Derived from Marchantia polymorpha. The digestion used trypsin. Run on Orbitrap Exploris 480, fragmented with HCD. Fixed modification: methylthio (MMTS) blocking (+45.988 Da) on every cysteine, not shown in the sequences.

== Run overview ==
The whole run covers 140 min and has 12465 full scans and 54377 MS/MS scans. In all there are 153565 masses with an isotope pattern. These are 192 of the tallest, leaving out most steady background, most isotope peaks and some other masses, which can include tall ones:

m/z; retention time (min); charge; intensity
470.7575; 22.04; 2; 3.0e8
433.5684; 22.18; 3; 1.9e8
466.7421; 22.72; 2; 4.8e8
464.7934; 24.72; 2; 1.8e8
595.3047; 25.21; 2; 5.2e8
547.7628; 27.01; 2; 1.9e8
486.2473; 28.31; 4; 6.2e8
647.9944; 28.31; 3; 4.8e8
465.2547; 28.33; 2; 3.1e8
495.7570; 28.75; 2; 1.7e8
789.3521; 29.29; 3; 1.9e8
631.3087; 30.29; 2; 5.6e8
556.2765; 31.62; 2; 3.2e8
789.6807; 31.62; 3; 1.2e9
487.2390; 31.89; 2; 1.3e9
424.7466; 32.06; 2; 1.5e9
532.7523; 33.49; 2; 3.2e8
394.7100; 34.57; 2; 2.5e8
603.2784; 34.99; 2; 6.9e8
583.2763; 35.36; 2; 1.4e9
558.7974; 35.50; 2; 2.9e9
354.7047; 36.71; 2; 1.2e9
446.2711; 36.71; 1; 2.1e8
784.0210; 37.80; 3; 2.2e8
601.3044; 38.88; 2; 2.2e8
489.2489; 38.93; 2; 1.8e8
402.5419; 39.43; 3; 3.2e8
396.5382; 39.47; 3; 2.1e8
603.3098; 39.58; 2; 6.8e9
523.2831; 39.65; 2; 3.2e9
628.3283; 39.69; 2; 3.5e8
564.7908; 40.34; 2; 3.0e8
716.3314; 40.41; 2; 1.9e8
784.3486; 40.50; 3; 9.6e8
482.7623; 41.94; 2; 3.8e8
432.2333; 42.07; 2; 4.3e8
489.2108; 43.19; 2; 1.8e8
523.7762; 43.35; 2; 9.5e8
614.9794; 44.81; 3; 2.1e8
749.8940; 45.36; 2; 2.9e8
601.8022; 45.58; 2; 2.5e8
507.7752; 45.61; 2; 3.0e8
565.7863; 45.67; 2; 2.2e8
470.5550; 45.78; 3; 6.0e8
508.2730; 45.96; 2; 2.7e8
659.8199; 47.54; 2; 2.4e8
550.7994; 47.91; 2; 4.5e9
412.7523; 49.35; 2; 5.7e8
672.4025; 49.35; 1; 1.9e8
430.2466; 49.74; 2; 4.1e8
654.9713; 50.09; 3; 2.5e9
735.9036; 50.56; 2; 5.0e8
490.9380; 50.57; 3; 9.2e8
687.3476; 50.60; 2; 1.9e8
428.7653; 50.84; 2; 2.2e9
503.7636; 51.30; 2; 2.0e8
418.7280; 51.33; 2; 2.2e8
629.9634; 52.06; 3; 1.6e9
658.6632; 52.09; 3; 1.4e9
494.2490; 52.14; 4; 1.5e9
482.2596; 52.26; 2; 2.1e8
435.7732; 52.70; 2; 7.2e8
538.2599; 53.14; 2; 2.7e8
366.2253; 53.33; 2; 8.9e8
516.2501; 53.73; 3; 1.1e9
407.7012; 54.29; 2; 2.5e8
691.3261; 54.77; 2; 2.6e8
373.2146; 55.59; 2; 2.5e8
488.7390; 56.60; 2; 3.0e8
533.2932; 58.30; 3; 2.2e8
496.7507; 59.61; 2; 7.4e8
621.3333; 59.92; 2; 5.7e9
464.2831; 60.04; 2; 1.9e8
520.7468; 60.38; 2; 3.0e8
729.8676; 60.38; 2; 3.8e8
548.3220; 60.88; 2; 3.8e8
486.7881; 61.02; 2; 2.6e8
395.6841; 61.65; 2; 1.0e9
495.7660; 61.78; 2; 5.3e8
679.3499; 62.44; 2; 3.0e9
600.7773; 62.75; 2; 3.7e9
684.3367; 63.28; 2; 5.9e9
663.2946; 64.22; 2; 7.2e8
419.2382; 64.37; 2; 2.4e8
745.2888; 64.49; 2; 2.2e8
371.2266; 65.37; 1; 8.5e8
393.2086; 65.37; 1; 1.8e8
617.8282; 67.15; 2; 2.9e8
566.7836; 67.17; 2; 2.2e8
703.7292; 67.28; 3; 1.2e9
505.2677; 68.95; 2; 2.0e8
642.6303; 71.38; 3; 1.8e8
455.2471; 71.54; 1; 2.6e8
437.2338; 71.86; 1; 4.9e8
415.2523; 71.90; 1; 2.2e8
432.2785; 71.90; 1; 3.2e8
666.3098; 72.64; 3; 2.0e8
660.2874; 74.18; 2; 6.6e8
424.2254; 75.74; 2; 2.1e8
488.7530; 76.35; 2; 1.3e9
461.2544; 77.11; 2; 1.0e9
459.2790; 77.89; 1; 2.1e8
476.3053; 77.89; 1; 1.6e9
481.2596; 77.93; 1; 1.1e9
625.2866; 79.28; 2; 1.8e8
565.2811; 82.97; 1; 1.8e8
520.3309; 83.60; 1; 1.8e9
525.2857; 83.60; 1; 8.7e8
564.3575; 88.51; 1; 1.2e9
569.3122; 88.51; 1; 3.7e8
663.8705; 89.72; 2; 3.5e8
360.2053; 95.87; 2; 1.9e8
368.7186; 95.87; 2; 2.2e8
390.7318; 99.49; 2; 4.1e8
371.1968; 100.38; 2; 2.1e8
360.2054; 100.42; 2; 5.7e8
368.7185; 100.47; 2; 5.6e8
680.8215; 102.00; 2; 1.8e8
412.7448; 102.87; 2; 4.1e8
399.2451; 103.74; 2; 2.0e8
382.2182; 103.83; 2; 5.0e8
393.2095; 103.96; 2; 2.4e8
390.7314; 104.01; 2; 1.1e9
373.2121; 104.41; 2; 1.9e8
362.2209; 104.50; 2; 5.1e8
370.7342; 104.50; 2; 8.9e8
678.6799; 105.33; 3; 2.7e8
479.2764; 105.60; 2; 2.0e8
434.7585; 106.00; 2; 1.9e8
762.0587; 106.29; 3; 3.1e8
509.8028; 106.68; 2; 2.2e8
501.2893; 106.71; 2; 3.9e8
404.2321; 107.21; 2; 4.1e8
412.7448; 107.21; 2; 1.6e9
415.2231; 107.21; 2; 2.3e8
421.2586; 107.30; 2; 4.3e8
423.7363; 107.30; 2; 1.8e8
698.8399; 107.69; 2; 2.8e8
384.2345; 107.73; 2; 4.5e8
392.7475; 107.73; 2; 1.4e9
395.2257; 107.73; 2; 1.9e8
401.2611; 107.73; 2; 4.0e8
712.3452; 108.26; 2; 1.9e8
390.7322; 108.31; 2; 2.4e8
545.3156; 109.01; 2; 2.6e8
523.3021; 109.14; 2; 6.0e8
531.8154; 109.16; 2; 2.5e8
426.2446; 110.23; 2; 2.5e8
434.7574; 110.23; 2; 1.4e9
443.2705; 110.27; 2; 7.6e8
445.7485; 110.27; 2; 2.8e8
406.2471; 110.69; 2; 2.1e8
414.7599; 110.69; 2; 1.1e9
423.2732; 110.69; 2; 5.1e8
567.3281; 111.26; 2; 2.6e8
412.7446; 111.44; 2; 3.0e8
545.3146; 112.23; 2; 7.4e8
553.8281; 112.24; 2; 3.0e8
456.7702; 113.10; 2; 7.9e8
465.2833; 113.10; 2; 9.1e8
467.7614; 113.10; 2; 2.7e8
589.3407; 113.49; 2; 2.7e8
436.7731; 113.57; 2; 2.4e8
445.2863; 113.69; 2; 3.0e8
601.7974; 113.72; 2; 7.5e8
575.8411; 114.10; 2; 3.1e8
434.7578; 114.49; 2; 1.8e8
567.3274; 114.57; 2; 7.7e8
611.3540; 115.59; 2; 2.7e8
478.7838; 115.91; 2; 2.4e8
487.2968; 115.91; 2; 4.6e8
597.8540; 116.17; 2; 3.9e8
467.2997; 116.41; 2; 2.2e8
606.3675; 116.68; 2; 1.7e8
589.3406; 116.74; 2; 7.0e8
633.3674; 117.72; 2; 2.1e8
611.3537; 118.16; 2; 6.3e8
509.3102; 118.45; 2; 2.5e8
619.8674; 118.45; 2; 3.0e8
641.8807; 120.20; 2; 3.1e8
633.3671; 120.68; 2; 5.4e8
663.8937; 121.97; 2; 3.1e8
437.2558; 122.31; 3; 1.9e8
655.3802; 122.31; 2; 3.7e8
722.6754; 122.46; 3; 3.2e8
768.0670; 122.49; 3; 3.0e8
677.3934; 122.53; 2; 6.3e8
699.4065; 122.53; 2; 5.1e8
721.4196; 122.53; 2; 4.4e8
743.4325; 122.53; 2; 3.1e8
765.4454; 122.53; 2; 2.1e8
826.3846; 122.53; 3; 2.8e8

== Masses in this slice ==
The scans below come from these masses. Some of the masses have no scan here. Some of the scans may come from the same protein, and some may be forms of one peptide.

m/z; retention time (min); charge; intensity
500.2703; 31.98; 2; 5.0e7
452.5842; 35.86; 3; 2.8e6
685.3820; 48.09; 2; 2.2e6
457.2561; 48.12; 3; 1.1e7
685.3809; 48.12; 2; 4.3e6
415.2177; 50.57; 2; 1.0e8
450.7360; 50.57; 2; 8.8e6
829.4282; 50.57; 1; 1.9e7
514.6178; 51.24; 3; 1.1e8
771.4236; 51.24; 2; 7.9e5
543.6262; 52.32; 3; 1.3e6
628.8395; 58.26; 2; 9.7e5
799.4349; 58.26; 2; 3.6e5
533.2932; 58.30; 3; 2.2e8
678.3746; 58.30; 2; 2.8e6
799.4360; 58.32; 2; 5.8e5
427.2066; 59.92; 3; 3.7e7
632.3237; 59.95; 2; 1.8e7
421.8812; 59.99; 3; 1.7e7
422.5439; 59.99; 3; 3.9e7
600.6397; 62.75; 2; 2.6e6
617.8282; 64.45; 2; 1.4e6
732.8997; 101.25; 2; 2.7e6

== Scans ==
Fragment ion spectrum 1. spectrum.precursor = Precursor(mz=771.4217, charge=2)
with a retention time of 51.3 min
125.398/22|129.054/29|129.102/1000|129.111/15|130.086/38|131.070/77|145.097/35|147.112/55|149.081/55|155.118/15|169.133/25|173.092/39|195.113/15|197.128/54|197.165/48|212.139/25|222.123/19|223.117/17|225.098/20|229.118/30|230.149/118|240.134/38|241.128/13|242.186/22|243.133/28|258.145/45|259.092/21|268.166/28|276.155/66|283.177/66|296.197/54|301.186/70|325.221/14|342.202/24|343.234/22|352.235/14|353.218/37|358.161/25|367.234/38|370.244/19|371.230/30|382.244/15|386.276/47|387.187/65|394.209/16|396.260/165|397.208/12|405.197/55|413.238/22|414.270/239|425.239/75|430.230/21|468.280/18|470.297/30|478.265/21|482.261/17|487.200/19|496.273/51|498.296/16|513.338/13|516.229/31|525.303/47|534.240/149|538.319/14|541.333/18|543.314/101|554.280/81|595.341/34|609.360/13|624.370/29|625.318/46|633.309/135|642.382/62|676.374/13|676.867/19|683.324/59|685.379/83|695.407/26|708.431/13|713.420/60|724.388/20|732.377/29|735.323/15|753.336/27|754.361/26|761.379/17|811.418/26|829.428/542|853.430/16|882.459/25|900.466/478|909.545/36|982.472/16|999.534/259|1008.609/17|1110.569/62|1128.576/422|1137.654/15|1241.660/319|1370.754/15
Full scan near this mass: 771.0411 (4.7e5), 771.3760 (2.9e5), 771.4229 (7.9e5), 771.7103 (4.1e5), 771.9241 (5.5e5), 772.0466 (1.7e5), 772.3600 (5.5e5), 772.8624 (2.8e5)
Match: ATKLEVAPVVEEEK [secure, 99%]
Ions assigned:
y1-H2O 129.102
y1-NH3 130.086
a2 145.097
y1 147.112
PV-CO internal 169.133
b2 173.092
PV internal 197.128
TK-H2O internal 212.139
EV internal 229.118
TK internal 230.149
KL internal 242.186
LE internal 243.133
y2-H2O 258.145
EE internal 259.092
VAP internal 268.166
y2 276.155
b3-H2O 283.177
PVV internal 296.197
b3 301.186
TKL-H2O internal 325.221
LEV internal 342.202
TKL internal 343.234
KLE-H2O internal 353.218
VEE internal 358.161
VAPV internal 367.234
KLE internal 371.230
a4 386.276
y3-H2O 387.187
b4-H2O 396.260
EVAP internal 397.208
y3 405.197
LEVA internal 413.238
b4 414.270
PVVE internal 425.239
KLEV internal 470.297
VEEE internal 487.200
y4-H2O 516.229
b5-H2O 525.303
y4 534.240
b5 543.314
PVVEE internal 554.280
b6-H2O 624.370
y5 633.309
b6 642.382
y12-H2O 2+ 676.374
y12-NH3 2+ 676.867
PVVEEE internal 683.324
y12 2+ 685.379
b7-H2O 695.407
b7 713.420
y6 732.377
y7-H2O 811.418
y7 829.428
y8-H2O 882.459
y8 900.466
b9 909.545
y9 999.534
b10 1008.609
y10-H2O 1110.569
y10 1128.576
b11 1137.654
y11 1241.660

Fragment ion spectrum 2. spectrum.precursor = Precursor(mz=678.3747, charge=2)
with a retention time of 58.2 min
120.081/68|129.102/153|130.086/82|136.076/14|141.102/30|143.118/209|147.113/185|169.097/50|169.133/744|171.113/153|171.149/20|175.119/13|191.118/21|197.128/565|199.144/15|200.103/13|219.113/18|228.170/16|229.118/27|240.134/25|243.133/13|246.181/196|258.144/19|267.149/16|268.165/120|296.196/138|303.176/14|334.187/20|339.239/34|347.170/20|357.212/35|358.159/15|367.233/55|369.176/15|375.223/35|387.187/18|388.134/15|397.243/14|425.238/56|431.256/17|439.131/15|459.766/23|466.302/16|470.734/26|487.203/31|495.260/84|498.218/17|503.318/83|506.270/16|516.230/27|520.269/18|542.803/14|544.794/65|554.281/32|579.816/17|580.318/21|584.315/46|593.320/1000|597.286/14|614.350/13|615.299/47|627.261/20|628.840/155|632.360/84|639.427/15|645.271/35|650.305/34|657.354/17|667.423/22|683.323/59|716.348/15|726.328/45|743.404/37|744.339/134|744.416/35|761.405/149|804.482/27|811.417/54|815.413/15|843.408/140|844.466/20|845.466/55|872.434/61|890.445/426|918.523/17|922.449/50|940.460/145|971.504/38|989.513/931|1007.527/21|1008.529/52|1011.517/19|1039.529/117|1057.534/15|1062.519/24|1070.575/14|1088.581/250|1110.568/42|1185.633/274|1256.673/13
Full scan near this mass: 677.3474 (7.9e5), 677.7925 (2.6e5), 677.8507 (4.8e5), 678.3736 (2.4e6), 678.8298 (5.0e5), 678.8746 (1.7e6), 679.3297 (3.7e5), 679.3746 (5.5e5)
Match: VAPVVEEEKEVK [secure, 99%]
Ions assigned:
y1-H2O 129.102
y1-NH3 130.086
AP-CO internal 141.102
a2 143.118
y1 147.113
AP internal 169.097
PV-CO internal 169.133
b2 171.113
VV-CO internal 171.149
PV internal 197.128
VV internal 199.144
y2-H2O 228.170
VE internal 229.118
EK-H2O internal 240.134
y2 246.181
EK internal 258.144
b3 268.165
PVV internal 296.196
a4 339.239
y3-H2O 357.212
VEE internal 358.159
b4 367.233
EEK-H2O internal 369.176
y3 375.223
EEK internal 387.187
EEE internal 388.134
PVVE internal 425.238
b5 466.302
VEEE internal 487.203
y8 2+ 495.260
y4 503.318
EEEK internal 516.230
y9 2+ 544.794
PVVEE internal 554.281
y10-H2O 2+ 584.315
y10 2+ 593.320
y5-H2O 614.350
y11 2+ 628.840
y5 632.360
PVVEEE internal 683.323
y6 761.405
y7-H2O 872.434
y7 890.445
y8-H2O 971.504
y8 989.513
y9-H2O 1070.575
y9 1088.581
b10 1110.568
y10 1185.633
y11 1256.673

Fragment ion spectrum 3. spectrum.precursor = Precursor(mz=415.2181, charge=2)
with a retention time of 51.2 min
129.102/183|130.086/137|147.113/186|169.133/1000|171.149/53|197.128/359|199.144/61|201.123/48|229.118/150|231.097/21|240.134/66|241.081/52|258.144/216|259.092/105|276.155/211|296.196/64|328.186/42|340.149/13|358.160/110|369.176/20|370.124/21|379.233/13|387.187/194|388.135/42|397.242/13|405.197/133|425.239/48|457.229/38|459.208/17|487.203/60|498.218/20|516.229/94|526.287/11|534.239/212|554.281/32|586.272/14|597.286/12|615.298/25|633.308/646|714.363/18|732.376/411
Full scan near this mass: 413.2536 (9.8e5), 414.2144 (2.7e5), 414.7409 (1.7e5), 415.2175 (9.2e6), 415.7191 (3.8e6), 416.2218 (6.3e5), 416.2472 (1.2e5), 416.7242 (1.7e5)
Against scan 1, the neutral mass is about 712.41 Da lighter. The peaks in common include that scan's y1, y2, y3, y4, y5 and y6. Moved by the same mass: scan 1's b10 to 296.196 (b3 here), b11 to 425.239 (b4 here).
Match: PVVEEEK [secure, 99%]
Ions assigned:
y1-H2O 129.102
y1-NH3 130.086
y1 147.113
a2 169.133
VV-CO internal 171.149
b2 197.128
VV internal 199.144
VE-CO internal 201.123
VE internal 229.118
EE-CO internal 231.097
EE-H2O internal 241.081
y2-H2O 258.144
EE internal 259.092
y2 276.155
b3 296.196
VVE internal 328.186
VEE-H2O internal 340.149
VEE internal 358.160
EEE-H2O internal 370.124
y3-H2O 387.187
EEE internal 388.135
a4 397.242
y3 405.197
b4 425.239
VVEE internal 457.229
VEEE internal 487.203
y4-H2O 516.229
a5 526.287
y4 534.239
b5 554.281
y5-H2O 615.298
y5 633.308
y6-H2O 714.363
y6 732.376

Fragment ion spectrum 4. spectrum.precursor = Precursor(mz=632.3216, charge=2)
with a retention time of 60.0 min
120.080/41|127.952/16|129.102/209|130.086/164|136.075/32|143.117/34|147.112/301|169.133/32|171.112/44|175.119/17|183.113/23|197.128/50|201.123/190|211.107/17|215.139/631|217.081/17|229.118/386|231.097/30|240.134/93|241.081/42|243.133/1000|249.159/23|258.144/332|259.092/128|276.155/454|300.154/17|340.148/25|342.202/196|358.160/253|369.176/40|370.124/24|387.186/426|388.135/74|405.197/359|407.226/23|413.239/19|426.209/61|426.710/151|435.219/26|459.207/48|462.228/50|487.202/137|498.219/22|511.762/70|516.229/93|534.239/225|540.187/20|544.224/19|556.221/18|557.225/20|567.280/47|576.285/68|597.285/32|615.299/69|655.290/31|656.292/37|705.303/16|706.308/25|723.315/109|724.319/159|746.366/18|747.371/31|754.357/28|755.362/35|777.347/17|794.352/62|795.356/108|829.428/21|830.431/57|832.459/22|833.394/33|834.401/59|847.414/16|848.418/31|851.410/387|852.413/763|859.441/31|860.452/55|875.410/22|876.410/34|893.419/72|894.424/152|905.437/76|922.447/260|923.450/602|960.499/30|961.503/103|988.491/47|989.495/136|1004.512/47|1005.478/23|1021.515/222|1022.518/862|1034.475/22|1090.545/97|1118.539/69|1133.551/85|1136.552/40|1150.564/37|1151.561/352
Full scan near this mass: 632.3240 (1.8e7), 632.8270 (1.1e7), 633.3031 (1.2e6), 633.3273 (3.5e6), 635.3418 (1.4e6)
Compared with scan 1, the neutral mass is about 278.20 Da lighter. Recurring here: that scan's y1, y2 and y3.
Match: LEVAPVVEEEK with a sodium ion in place of a proton (+21.982 Da); the site is not settled [probable, 90%]
Ions assigned:
y1-H2O 129.102
y1-NH3 130.086
VA-CO internal 143.117
y1 147.112
PV-CO internal 169.133
VA internal 171.112
PV internal 197.128
EV-CO internal 201.123
EV-H2O internal 211.107
a2 215.139
EV internal 229.118
EE-CO internal 231.097
EE-H2O internal 241.081
b2 243.133
y2-H2O 258.144
EE internal 259.092
y2 276.155
EVA internal 300.154
b3 342.202
y3-H2O 387.186
y3 405.197
b4 413.239
y7 2+ 426.209
y4 556.221
y5 655.290
PVVE(na)EE internal 705.303
y6 754.357
y7-H2O 833.394
y7 851.410
y8 922.447
a9 960.499
b9 988.491
y9 1021.515
y10 1150.564

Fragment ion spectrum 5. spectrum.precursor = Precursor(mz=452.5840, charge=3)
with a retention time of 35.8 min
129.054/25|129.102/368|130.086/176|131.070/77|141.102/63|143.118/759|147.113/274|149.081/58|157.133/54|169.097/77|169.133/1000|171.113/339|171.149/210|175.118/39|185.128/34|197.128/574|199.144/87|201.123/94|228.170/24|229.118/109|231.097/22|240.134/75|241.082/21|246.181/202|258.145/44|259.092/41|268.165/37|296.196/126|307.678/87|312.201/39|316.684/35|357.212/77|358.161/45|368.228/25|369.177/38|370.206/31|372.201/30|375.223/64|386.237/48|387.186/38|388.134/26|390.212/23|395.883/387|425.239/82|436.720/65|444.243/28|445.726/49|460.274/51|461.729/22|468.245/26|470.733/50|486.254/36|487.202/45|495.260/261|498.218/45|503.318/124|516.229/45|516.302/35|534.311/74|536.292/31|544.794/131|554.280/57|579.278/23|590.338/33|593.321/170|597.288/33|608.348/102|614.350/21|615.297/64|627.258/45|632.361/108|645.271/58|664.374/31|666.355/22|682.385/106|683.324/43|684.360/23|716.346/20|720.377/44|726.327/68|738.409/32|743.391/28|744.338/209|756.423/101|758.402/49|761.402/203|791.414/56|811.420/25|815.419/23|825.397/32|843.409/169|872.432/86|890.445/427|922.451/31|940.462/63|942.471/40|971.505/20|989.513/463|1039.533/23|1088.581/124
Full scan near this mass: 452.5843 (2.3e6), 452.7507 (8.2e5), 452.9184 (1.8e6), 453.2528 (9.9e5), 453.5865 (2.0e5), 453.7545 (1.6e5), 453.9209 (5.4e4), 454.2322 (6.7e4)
The same neutral mass as scan 2, at another charge, but 22 min earlier. Shared peaks include that scan's y5, y6, y7, y8, y8 2+, y9, y9 2+ and y10 2+.
Match: VAPVVEEEKEVK [secure, 99%]
Ions assigned:
y1-H2O 129.102
y1-NH3 130.086
AP-CO internal 141.102
a2 143.118
y1 147.113
AP internal 169.097
PV-CO internal 169.133
b2 171.113
VV-CO internal 171.149
PV internal 197.128
VV internal 199.144
VE-CO internal 201.123
y2-H2O 228.170
VE internal 229.118
EE-CO internal 231.097
EK-H2O internal 240.134
EE-H2O internal 241.082
y2 246.181
EK internal 258.145
EE internal 259.092
b3 268.165
PVV internal 296.196
y5-H2O 2+ 307.678
y5 2+ 316.684
y3-H2O 357.212
VEE internal 358.161
EEK-H2O internal 369.177
y6-H2O 2+ 372.201
y3 375.223
EEK internal 387.186
EEE internal 388.134
y10 3+ 395.883
PVVE internal 425.239
y7-H2O 2+ 436.720
y7 2+ 445.726
y8-H2O 2+ 486.254
VEEE internal 487.202
y8 2+ 495.260
y4 503.318
EEEK internal 516.229
y9 2+ 544.794
PVVEE internal 554.280
y10 2+ 593.321
y5-H2O 614.350
y5 632.361
PVVEEE internal 683.324
y6-H2O 743.391
y6 761.402
y7-H2O 872.432
y7 890.445
y8-H2O 971.505
y8 989.513
y9 1088.581

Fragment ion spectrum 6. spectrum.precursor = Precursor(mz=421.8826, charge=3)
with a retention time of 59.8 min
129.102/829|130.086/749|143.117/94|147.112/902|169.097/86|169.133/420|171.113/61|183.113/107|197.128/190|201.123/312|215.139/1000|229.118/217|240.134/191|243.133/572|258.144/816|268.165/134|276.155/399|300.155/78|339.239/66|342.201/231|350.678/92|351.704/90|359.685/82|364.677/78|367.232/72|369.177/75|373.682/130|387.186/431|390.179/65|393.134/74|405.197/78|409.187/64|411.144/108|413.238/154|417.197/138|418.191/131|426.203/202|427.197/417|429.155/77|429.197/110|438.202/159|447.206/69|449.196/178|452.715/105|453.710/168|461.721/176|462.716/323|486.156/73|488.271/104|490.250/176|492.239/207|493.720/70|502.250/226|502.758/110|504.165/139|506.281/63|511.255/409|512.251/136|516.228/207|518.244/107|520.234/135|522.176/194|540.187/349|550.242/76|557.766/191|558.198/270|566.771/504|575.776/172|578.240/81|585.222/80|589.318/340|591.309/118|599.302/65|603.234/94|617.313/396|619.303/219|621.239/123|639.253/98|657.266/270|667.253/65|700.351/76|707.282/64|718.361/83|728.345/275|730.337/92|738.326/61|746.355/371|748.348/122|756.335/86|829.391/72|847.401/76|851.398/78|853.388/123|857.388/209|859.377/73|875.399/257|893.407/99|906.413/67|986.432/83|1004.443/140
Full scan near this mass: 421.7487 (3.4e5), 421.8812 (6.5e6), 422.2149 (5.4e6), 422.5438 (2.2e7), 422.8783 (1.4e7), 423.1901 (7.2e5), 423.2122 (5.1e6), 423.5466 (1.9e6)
The same neutral mass as scan 4, in a different charge state and at about the same time. Shared peaks include scan 4's b2, b3, b4, y1, y2 and y3.
Match: LEVAPVVEEEK with a sodium ion in place of a proton (+21.982 Da); the site is not settled [probable, 90%]
Ions assigned:
y1-H2O 129.102
y1-NH3 130.086
y1 147.112
a2 215.139
b2 243.133
y2-H2O 258.144
VAP internal 268.165
y2 276.155
EVA internal 300.155
b3 342.201
VAPV internal 367.232
y3-H2O 387.186
y3 405.197
b4 413.238
y9 2+ 511.255
y10-H2O 2+ 566.771

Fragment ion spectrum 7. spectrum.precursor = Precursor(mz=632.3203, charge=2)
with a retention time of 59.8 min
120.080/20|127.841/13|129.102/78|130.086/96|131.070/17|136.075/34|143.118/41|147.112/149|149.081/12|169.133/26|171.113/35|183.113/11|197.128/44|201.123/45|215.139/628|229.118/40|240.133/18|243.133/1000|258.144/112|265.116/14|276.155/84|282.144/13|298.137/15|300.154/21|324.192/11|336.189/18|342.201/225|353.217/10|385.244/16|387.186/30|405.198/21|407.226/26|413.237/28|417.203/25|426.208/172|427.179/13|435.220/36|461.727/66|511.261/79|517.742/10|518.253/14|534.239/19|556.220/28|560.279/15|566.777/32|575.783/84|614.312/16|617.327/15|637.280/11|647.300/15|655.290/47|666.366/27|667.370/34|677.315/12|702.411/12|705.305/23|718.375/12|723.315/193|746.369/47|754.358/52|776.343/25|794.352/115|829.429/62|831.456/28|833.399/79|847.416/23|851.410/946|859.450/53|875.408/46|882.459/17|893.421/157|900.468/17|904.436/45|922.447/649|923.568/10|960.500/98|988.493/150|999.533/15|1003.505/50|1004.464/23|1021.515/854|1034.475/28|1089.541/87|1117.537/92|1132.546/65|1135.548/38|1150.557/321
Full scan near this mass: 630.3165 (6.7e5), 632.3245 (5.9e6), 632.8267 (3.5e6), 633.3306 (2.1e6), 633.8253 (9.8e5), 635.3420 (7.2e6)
The same neutral mass as scan 6, at another charge and at about the same time. The peaks in common include scan 6's b2, b3, b4, y1, y2, y3 and y9 2+.
Match: LEVAPVVEEEK and a sodium ion in place of a proton (+21.982 Da), position not fixed by the fragments [probable, 90%]
Ions assigned:
y1-H2O 129.102
y1-NH3 130.086
VA-CO internal 143.118
y1 147.112
PV-CO internal 169.133
VA internal 171.113
PV internal 197.128
EV-CO internal 201.123
a2 215.139
EV internal 229.118
b2 243.133
y2-H2O 258.144
y2 276.155
EVA-H2O internal 282.144
EVA internal 300.154
b3-H2O 324.192
b3 342.201
a4 385.244
y3-H2O 387.186
y3 405.198
b4 413.237
y7-H2O 2+ 417.203
y7 2+ 426.208
y8 2+ 461.727
y9 2+ 511.261
y4 556.220
y10-H2O 2+ 566.777
y10 2+ 575.783
y5-H2O 637.280
y5 655.290
PVVE(na)EE internal 705.305
y6 754.358
a8 831.456
y7-H2O 833.399
y7 851.410
b8 859.450
y8-H2O 904.436
y8 922.447
a9 960.500
b9 988.493
y9-H2O 1003.505
y9 1021.515
a10 1089.541
b10 1117.537
y10-H2O 1132.546
y10 1150.557

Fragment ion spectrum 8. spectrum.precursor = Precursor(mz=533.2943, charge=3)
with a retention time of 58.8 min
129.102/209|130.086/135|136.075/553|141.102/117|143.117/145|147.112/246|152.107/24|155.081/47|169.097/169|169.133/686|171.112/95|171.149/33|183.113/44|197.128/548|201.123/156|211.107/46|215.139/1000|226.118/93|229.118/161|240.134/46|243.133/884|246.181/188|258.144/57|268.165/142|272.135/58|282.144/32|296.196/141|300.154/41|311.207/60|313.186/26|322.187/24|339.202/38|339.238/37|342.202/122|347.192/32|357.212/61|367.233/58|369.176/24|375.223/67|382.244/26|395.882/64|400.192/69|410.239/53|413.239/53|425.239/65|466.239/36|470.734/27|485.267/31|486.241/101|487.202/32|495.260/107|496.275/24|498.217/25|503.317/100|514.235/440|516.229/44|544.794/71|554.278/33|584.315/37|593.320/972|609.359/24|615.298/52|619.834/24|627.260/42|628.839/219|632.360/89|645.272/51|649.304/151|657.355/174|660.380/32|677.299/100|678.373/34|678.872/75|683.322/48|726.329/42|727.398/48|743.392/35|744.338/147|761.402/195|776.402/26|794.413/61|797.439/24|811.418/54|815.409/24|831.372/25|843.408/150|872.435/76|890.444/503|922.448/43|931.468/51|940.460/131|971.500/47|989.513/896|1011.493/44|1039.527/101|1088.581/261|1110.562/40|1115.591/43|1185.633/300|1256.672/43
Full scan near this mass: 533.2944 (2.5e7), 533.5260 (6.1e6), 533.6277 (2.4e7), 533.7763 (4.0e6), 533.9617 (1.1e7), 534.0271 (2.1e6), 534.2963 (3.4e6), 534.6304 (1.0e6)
Against scan 2, the neutral mass is about 242.13 Da heavier. The two peak together, so the shorter may have broken off the longer in the ion source. The peaks in common include scan 2's y8, y8 2+, y9, y9 2+, y10, y10 2+, y11 and y11 2+. Shifted by that mass: scan 2's b2 to 413.239 (b4 here), b4 to 609.359 (b6 here).
Match: LEVAPVVEEEKEVK [secure, 99%]
Ions assigned:
y1-H2O 129.102
y1-NH3 130.086
AP-CO internal 141.102
VA-CO internal 143.117
y1 147.112
AP internal 169.097
PV-CO internal 169.133
VA internal 171.112
PV internal 197.128
EV-CO internal 201.123
EV-H2O internal 211.107
a2 215.139
EV internal 229.118
EK-H2O internal 240.134
b2 243.133
y2 246.181
EK internal 258.144
VAP internal 268.165
EVA-H2O internal 282.144
PVV internal 296.196
EVA internal 300.154
b3 342.202
y3-H2O 357.212
VAPV internal 367.233
y3 375.223
b4 413.239
PVVE internal 425.239
VEEE internal 487.202
y8 2+ 495.260
y4 503.317
EEEK internal 516.229
y9 2+ 544.794
PVVEE internal 554.278
y10-H2O 2+ 584.315
y10 2+ 593.320
b6 609.359
y11-H2O 2+ 619.834
y11 2+ 628.839
y5 632.360
y12 2+ 678.373
PVVEEE internal 683.322
y6-H2O 743.392
y6 761.402
y7-H2O 872.435
y7 890.444
y8-H2O 971.500
y8 989.513
y9 1088.581
y10 1185.633
y11 1256.672
Another precursor seems to contribute: RDQNYPGAIAIHHPNVAEK/4 at m/z 533.28, with b2 272.135, y3 347.192, b3 400.192, b4 514.235, y6 657.355, b5 677.299, y7 794.413, b7 831.372, y8 931.468, y10 1115.591

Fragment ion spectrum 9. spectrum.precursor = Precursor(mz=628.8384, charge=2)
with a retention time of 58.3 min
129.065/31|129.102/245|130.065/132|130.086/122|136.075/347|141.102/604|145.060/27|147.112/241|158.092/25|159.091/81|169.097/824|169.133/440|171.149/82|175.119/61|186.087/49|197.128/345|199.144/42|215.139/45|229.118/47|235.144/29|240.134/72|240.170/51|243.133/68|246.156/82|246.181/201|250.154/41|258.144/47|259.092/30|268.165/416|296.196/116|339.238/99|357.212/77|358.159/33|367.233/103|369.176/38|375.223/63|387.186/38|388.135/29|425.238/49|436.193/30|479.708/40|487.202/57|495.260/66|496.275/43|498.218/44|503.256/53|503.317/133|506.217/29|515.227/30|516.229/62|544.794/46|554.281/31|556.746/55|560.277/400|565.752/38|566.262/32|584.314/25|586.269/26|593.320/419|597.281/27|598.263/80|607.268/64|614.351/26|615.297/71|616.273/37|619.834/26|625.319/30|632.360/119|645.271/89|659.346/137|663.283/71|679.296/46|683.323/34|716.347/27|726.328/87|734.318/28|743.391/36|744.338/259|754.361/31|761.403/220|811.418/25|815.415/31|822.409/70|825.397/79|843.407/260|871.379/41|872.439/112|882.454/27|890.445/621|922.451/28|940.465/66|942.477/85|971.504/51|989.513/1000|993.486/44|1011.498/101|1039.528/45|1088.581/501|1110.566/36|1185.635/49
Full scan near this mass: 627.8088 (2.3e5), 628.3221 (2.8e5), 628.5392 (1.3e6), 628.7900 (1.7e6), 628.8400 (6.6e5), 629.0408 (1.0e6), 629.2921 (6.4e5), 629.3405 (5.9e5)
Relative to scan 5, the neutral mass is about 99.07 Da lighter. Recurring here: scan 5's y5, y6, y7, y8, y8 2+, y9, y9 2+ and y10 2+. Moved by the same mass: that scan's b3 to 169.097 (b2 here).
Match: APVVEEEKEVK [secure, 99%]
Ions assigned:
y1-H2O 129.102
y1-NH3 130.086
a2 141.102
y1 147.112
b2 169.097
PV-CO internal 169.133
VV-CO internal 171.149
PV internal 197.128
VV internal 199.144
VE internal 229.118
EK-H2O internal 240.134
a3 240.170
y2 246.181
b3-H2O 250.154
EK internal 258.144
EE internal 259.092
b3 268.165
PVV internal 296.196
a4 339.238
y3-H2O 357.212
VEE internal 358.159
b4 367.233
EEK-H2O internal 369.176
y3 375.223
EEK internal 387.186
EEE internal 388.135
PVVE internal 425.238
VEEE internal 487.202
y8 2+ 495.260
b5 496.275
y4 503.317
EEEK internal 516.229
y9 2+ 544.794
PVVEE internal 554.281
y10-H2O 2+ 584.314
y10 2+ 593.320
y5-H2O 614.351
precursor-H2O 2+ 619.834
b6 625.319
y5 632.360
PVVEEE internal 683.323
y6-H2O 743.391
b7 754.361
y6 761.403
y7-H2O 872.439
b8 882.454
y7 890.445
y8-H2O 971.504
y8 989.513
b9-H2O 993.486
b9 1011.498
y9 1088.581
b10 1110.566
y10 1185.635

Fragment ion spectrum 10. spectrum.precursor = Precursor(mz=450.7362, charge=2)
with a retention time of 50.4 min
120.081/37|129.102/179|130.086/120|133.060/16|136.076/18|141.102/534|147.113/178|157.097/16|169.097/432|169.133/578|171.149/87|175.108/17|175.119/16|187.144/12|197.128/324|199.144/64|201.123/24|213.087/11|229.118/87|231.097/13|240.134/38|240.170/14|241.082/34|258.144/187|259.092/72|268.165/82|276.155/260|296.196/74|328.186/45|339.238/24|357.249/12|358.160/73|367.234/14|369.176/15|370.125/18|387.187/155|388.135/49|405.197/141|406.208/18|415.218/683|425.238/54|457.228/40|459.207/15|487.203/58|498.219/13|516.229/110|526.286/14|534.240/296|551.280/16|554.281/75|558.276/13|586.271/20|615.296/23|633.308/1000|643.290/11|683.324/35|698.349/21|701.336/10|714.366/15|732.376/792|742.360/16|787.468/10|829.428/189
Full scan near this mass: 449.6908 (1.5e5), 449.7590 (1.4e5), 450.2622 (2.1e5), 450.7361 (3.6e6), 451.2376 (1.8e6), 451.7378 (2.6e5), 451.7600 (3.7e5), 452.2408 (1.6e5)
Against scan 3, the neutral mass is about 71.04 Da heavier. The two peak together, so the shorter may have broken off the longer in the ion source. The peaks in common include scan 3's y1, y2, y3, y4, y5 and y6. Shifted by that mass: that scan's b2 to 268.165 (b3 here), b3 to 367.234 (b4 here).
Match: APVVEEEK [secure, 99%]
Ions assigned:
y1-H2O 129.102
y1-NH3 130.086
a2 141.102
y1 147.113
b2 169.097
PV-CO internal 169.133
VV-CO internal 171.149
PV internal 197.128
VV internal 199.144
VE-CO internal 201.123
VE internal 229.118
EE-CO internal 231.097
a3 240.170
EE-H2O internal 241.082
y2-H2O 258.144
EE internal 259.092
b3 268.165
y2 276.155
PVV internal 296.196
VVE internal 328.186
a4 339.238
VEE internal 358.160
b4 367.234
EEE-H2O internal 370.125
y3-H2O 387.187
EEE internal 388.135
y3 405.197
y7-H2O 2+ 406.208
y7 2+ 415.218
PVVE internal 425.238
VVEE internal 457.228
VEEE internal 487.203
y4-H2O 516.229
y4 534.240
PVVEE internal 554.281
y5-H2O 615.296
y5 633.308
PVVEEE internal 683.324
y6-H2O 714.366
y6 732.376
y7 829.428

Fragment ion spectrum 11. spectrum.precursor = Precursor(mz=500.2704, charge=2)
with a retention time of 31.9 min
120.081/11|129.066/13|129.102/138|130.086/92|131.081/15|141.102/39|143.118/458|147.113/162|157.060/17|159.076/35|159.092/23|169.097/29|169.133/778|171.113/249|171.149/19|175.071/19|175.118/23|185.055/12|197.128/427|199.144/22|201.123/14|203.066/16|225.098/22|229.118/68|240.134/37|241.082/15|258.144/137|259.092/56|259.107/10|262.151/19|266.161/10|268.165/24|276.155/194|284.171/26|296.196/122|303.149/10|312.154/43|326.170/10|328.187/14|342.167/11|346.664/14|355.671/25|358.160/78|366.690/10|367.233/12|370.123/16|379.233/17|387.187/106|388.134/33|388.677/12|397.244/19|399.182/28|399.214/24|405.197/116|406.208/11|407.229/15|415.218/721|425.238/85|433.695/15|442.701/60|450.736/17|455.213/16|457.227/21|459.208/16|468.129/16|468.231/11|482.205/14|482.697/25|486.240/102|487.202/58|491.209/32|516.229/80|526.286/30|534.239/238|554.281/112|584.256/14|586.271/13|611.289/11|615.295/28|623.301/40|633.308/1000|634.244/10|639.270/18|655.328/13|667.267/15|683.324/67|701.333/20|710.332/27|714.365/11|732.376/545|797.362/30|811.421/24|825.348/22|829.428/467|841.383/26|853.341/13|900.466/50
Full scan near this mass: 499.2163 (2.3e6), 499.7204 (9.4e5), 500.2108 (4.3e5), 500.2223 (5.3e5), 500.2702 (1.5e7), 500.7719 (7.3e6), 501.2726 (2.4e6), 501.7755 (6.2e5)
Relative to scan 10, this peptide measures about 99.07 Da heavier. Recurring here: scan 10's y1, y2, y3, y4, y5, y6, y7 and y7 2+. Shifted by that mass: scan 10's b2 to 268.165 (b3 here), b3 to 367.233 (b4 here).
Match: VAPVVEEEK [secure, 99%]
Ions assigned:
y1-H2O 129.102
y1-NH3 130.086
AP-CO internal 141.102
a2 143.118
y1 147.113
AP internal 169.097
PV-CO internal 169.133
b2 171.113
VV-CO internal 171.149
PV internal 197.128
VV internal 199.144
VE-CO internal 201.123
VE internal 229.118
EE-H2O internal 241.082
y2-H2O 258.144
EE internal 259.092
y4-NH3 2+ 259.107
b3 268.165
y2 276.155
PVV internal 296.196
VVE internal 328.187
VEE internal 358.160
y6 2+ 366.690
b4 367.233
EEE-H2O internal 370.123
y3-H2O 387.187
EEE internal 388.134
y3 405.197
y7 2+ 415.218
PVVE internal 425.238
y8 2+ 450.736
VVEE internal 457.227
VEEE internal 487.202
y4-H2O 516.229
y4 534.239
PVVEE internal 554.281
y5-H2O 615.295
y5 633.308
PVVEEE internal 683.324
y6-H2O 714.365
y6 732.376
y7-H2O 811.421
y7 829.428
y8 900.466

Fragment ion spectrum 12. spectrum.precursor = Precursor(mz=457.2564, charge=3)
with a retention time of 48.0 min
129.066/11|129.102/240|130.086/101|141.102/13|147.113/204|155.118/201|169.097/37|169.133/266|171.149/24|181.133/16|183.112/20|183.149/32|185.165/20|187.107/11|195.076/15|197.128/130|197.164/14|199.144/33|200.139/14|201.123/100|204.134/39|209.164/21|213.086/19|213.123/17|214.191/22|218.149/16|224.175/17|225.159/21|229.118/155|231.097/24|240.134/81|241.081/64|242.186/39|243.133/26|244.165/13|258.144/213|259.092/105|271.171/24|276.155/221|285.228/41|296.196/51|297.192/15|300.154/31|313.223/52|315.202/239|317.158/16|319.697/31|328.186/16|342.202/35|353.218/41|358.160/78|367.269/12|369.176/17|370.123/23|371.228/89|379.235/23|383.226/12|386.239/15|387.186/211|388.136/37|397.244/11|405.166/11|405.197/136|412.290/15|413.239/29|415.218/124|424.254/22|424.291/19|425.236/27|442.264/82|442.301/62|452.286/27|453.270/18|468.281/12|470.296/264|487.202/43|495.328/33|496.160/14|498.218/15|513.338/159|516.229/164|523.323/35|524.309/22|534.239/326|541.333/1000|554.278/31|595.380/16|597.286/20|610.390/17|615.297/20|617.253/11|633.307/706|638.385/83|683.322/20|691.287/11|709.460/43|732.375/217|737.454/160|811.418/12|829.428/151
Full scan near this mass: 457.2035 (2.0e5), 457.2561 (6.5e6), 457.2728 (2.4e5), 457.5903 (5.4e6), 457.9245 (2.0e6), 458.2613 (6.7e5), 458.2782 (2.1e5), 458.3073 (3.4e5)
Against scan 1, the neutral mass is about 172.08 Da lighter. Recurring here: scan 1's y1, y2, y3, y4, y5, y6 and y7. Shifted by that mass: scan 1's b4 to 242.186 (b2 here), b5 to 371.228 (b3 here), b6 to 470.296 (b4 here), b7 to 541.333 (b5 here), b9 to 737.454 (b7 here).
Match: KLEVAPVVEEEK [secure, 99%]
Ions assigned:
y1-H2O 129.102
y1-NH3 130.086
AP-CO internal 141.102
y1 147.113
AP internal 169.097
PV-CO internal 169.133
VV-CO internal 171.149
PV internal 197.128
VV internal 199.144
EV-CO internal 201.123
a2 214.191
b2-H2O 224.175
b2-NH3 225.159
EV internal 229.118
EE-CO internal 231.097
EE-H2O internal 241.081
b2 242.186
LE internal 243.133
y2-H2O 258.144
EE internal 259.092
b5 2+ 271.171
y2 276.155
PVV internal 296.196
EVA internal 300.154
y5 2+ 317.158
b6 2+ 319.697
VVE internal 328.186
LEV internal 342.202
b3-H2O 353.218
VEE internal 358.160
EEE-H2O internal 370.123
b3 371.228
y3-H2O 387.186
EEE internal 388.136
y3 405.197
LEVA internal 413.239
y7 2+ 415.218
PVVE internal 425.236
a4 442.301
b4-H2O 452.286
b4-NH3 453.270
b4 470.296
VEEE internal 487.202
a5 513.338
y4-H2O 516.229
b5-H2O 523.323
b5-NH3 524.309
y4 534.239
b5 541.333
PVVEE internal 554.278
a6 610.390
y5-H2O 615.297
y5 633.307
b6 638.385
PVVEEE internal 683.322
a7 709.460
y6 732.375
b7 737.454
y7-H2O 811.418
y7 829.428

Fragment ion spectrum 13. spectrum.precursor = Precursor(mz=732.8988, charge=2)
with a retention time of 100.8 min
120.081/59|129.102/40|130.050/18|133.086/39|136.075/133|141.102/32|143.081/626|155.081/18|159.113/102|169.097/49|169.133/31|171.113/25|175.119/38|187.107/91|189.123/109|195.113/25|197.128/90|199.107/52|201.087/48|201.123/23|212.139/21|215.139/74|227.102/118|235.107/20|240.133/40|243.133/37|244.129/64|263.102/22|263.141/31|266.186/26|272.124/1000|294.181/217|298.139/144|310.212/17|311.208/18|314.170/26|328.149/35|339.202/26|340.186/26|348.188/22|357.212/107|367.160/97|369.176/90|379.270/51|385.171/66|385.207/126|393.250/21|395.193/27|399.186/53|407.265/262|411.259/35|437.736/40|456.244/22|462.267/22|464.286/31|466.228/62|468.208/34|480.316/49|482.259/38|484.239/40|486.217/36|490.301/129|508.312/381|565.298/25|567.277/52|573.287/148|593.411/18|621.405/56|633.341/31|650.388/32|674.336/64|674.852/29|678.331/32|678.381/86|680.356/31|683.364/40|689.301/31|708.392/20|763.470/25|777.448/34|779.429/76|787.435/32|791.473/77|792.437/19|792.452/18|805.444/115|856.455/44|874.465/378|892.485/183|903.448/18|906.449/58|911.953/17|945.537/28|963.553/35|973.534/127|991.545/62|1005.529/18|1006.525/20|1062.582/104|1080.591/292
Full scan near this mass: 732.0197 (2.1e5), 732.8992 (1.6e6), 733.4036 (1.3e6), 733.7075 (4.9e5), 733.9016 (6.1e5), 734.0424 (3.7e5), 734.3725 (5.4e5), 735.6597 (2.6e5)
Match: AAEIPPVLTPEASVA [secure, 99%]
Ions assigned:
b2 143.081
y2-H2O 171.113
y2 189.123
a3 244.129
b3 272.124
PPV internal 294.181
PEA internal 298.139
PVL internal 310.212
AEI internal 314.170
TPE internal 328.149
EIP internal 340.186
a4 357.212
PEAS internal 385.171
b4 385.207
TPEA internal 399.186
IPPV internal 407.265
PVLT internal 411.259
b5 482.259
PEASV internal 484.239
PPVLT internal 508.312
y6 573.287
a7 650.388
y7 674.336
b7 678.381
a8 763.470
b8 791.473
y11-H2O 1062.582
y11 1080.591

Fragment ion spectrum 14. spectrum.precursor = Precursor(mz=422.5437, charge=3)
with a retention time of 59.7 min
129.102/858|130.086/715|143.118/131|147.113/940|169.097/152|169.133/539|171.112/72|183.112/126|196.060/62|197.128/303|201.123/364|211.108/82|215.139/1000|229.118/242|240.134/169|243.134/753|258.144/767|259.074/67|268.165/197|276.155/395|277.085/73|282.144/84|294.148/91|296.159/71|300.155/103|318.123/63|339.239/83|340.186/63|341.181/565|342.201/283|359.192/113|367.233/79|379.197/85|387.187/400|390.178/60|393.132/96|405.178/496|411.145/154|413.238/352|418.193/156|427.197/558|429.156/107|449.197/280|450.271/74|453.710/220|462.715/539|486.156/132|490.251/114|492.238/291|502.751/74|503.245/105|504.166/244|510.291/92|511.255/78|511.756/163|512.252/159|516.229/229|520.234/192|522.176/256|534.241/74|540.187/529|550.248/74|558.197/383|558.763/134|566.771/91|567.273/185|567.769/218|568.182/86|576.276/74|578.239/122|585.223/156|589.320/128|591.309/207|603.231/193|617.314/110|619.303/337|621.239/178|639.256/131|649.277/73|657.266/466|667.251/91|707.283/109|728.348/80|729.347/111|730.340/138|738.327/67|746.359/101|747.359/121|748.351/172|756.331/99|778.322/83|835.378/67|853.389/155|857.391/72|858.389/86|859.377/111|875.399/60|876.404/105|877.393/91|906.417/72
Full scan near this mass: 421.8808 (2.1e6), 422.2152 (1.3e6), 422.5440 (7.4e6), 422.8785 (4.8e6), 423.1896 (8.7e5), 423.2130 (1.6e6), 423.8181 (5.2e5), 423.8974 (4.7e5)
Relative to scan 4, the neutral mass is about 1.98 Da heavier. The peaks in common include scan 4's b2, b3, b4, y1 and y2. Moved by the same mass, divided by the ion's charge: scan 4's y4 to 558.197, y5 to 657.266, y6 to 756.331, y7 to 853.389, y7 2+ to 427.197.
Match: LEVAPVVEEEK with an aluminium ion in place of three protons (+23.958 Da) (unlocalised) [probable, 90%]
Ions assigned:
y1-H2O 129.102
y1-NH3 130.086
VA-CO internal 143.118
y1 147.113
AP internal 169.097
PV-CO internal 169.133
VA internal 171.112
PV internal 197.128
EV-CO internal 201.123
EV-H2O internal 211.108
a2 215.139
EV internal 229.118
b2 243.134
y2-H2O 258.144
VAP internal 268.165
y2 276.155
EVA-H2O internal 282.144
EVA internal 300.155
b3 342.201
VAPV internal 367.233
y3-H2O 411.145
b4 413.238
y7-H2O 2+ 418.193
y7 2+ 427.197
y3 429.156
y8-H2O 2+ 453.710
y8 2+ 462.715
y9-H2O 2+ 503.245
b5 510.291
y9 2+ 512.252
y4-H2O 540.187
y4 558.197
y10-H2O 2+ 567.769
PVVEE(al) internal 578.239
y5-H2O 639.256
y5 657.266
PVVEE(al)E internal 707.283
y6-H2O 738.327
y6 756.331
y7-H2O 835.378
y7 853.389
y8-H2O 906.417

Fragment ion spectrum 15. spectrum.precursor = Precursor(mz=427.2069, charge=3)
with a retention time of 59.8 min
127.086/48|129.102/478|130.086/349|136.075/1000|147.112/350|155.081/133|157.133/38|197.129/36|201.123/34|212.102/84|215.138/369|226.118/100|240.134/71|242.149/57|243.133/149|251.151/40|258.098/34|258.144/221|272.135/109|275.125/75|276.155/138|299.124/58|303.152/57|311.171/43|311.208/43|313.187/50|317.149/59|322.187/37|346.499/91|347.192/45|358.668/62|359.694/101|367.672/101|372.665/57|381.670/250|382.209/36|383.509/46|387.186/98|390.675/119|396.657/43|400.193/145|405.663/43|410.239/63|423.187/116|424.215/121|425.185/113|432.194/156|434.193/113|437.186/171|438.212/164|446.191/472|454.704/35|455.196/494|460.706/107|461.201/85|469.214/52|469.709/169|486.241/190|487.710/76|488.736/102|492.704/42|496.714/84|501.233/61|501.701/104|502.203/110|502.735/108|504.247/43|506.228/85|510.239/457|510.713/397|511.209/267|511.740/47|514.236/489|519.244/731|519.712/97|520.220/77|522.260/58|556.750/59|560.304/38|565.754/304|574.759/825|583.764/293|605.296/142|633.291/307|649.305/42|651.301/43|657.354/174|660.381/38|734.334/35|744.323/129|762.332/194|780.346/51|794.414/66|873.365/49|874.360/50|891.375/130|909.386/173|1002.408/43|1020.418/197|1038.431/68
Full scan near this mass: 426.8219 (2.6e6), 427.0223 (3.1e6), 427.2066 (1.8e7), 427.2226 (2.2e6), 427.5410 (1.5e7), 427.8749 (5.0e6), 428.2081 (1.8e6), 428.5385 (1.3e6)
Relative to scan 14, the neutral mass is about 13.99 Da heavier. Recurring here: that scan's b2, y1 and y2. Moved by the same mass, divided by the ion's charge: scan 14's y7 2+ to 434.193, y8 2+ to 469.709, y9 2+ to 519.244.
Match: LEVAPVVEEEK + a calcium ion in place of two protons (+37.947 Da) (site open) [probable, 90%]
Ions assigned:
y1-H2O 129.102
y1-NH3 130.086
y1 147.112
a2 215.138
b2 243.133
y2-H2O 258.144
y2 276.155
y9 3+ 346.499
y3-H2O 387.186
y7-H2O 2+ 425.185
y7 2+ 434.193
y8-H2O 2+ 460.706
y8 2+ 469.709
y9-H2O 2+ 510.239
y9 2+ 519.244
y10-H2O 2+ 574.759
y10 2+ 583.764

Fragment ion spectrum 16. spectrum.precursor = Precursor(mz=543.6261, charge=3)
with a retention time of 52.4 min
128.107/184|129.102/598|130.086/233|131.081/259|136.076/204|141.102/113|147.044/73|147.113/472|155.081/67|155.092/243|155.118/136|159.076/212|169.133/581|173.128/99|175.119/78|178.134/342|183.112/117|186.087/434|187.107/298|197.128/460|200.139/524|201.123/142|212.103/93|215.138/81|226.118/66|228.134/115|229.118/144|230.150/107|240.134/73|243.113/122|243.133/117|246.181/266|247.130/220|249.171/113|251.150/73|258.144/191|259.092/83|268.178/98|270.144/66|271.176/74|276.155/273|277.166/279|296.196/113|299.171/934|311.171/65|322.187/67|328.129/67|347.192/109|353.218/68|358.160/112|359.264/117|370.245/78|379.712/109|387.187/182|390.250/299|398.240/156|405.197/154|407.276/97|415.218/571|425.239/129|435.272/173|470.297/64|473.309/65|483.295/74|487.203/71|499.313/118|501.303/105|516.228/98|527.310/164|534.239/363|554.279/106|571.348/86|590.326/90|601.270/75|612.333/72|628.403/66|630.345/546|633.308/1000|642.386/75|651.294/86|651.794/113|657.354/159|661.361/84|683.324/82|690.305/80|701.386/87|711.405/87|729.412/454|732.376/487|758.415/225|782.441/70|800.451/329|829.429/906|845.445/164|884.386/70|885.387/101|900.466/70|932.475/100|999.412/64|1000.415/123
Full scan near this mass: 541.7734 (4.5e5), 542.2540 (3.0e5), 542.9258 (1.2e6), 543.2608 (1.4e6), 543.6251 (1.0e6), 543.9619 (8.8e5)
Relative to scan 1, the neutral mass is about 87.03 Da heavier. Recurring here: scan 1's y1, y2, y3, y4, y5, y6, y7 and y8. Shifted by that mass: scan 1's b4 to 501.303 (b5 here), b5 to 630.345 (b6 here), b6 to 729.412 (b7 here), b7 to 800.451 (b8 here).
Match: SATKLEVAPVVEEEK [secure, 99%]
Ions assigned:
y1-H2O 129.102
y1-NH3 130.086
a2 131.081
y1 147.113
b2 159.076
y2-H2O 258.144
y2 276.155
PVV internal 296.196
VEE internal 358.160
y3-H2O 387.187
y3 405.197
y7 2+ 415.218
PVVE internal 425.239
KLEV internal 470.297
a5 473.309
b5-H2O 483.295
VEEE internal 487.203
b5 501.303
y4-H2O 516.228
y4 534.239
PVVEE internal 554.279
b6-H2O 612.333
b6 630.345
y5 633.308
PVVEEE internal 683.324
b7-H2O 711.405
b7 729.412
y6 732.376
b8-H2O 782.441
b8 800.451
y7 829.429
y8 900.466

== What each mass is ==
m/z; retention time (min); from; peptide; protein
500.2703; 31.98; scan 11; VAPVVEEEK; Biotin carboxyl carrier protein of acetyl-CoA carboxylase (A0A176VKB0)
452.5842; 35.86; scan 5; VAPVVEEEKEVK; Biotin carboxyl carrier protein of acetyl-CoA carboxylase (A0A176VKB0)
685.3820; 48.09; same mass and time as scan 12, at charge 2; KLEVAPVVEEEK; Biotin carboxyl carrier protein of acetyl-CoA carboxylase (A0A176VKB0)
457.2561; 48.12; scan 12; KLEVAPVVEEEK; Biotin carboxyl carrier protein of acetyl-CoA carboxylase (A0A176VKB0)
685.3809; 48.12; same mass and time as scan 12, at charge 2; KLEVAPVVEEEK; Biotin carboxyl carrier protein of acetyl-CoA carboxylase (A0A176VKB0)
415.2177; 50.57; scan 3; PVVEEEK; Biotin carboxyl carrier protein of acetyl-CoA carboxylase (A0A176VKB0)
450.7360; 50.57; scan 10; APVVEEEK; Biotin carboxyl carrier protein of acetyl-CoA carboxylase (A0A176VKB0)
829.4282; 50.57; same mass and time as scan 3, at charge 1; PVVEEEK; Biotin carboxyl carrier protein of acetyl-CoA carboxylase (A0A176VKB0)
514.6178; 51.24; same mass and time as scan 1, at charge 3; ATKLEVAPVVEEEK; Biotin carboxyl carrier protein of acetyl-CoA carboxylase (A0A176VKB0)
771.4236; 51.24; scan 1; ATKLEVAPVVEEEK; Biotin carboxyl carrier protein of acetyl-CoA carboxylase (A0A176VKB0)
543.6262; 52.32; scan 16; SATKLEVAPVVEEEK; Biotin carboxyl carrier protein of acetyl-CoA carboxylase (A0A176VKB0)
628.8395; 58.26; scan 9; APVVEEEKEVK; Biotin carboxyl carrier protein of acetyl-CoA carboxylase (A0A176VKB0)
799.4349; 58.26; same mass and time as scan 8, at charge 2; LEVAPVVEEEKEVK; Biotin carboxyl carrier protein of acetyl-CoA carboxylase (A0A176VKB0)
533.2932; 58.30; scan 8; LEVAPVVEEEKEVK; Biotin carboxyl carrier protein of acetyl-CoA carboxylase (A0A176VKB0)
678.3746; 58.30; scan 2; VAPVVEEEKEVK; Biotin carboxyl carrier protein of acetyl-CoA carboxylase (A0A176VKB0)
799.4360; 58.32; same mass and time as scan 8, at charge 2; LEVAPVVEEEKEVK; Biotin carboxyl carrier protein of acetyl-CoA carboxylase (A0A176VKB0)
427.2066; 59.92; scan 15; LEVAPVVEEEK plus a calcium ion in place of two protons (+37.947 Da), site not determined; Biotin carboxyl carrier protein of acetyl-CoA carboxylase (A0A176VKB0)
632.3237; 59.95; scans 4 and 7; LEVAPVVEEEK and a sodium ion in place of a proton (+21.982 Da), position not fixed by the fragments; Biotin carboxyl carrier protein of acetyl-CoA carboxylase (A0A176VKB0)
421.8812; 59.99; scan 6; LEVAPVVEEEK + a sodium ion in place of a proton (+21.982 Da) (site open); Biotin carboxyl carrier protein of acetyl-CoA carboxylase (A0A176VKB0)
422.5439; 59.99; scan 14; LEVAPVVEEEK and an aluminium ion in place of three protons (+23.958 Da), position not fixed by the fragments; Biotin carboxyl carrier protein of acetyl-CoA carboxylase (A0A176VKB0)
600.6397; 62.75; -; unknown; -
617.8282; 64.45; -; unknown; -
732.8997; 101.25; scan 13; AAEIPPVLTPEASVA; Biotin carboxyl carrier protein of acetyl-CoA carboxylase (A0A176VKB0)

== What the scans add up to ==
- Scans 1, 2, 3, 4, 5, 6, 7, 8, 9, 10, 11, 12, 13, 14, 15 and 16: 11 peptides of Biotin carboxyl carrier protein of acetyl-CoA carboxylase (AXG93_3932s1090, A0A176VKB0). These scans cover residues 68-100 of its 275 residues.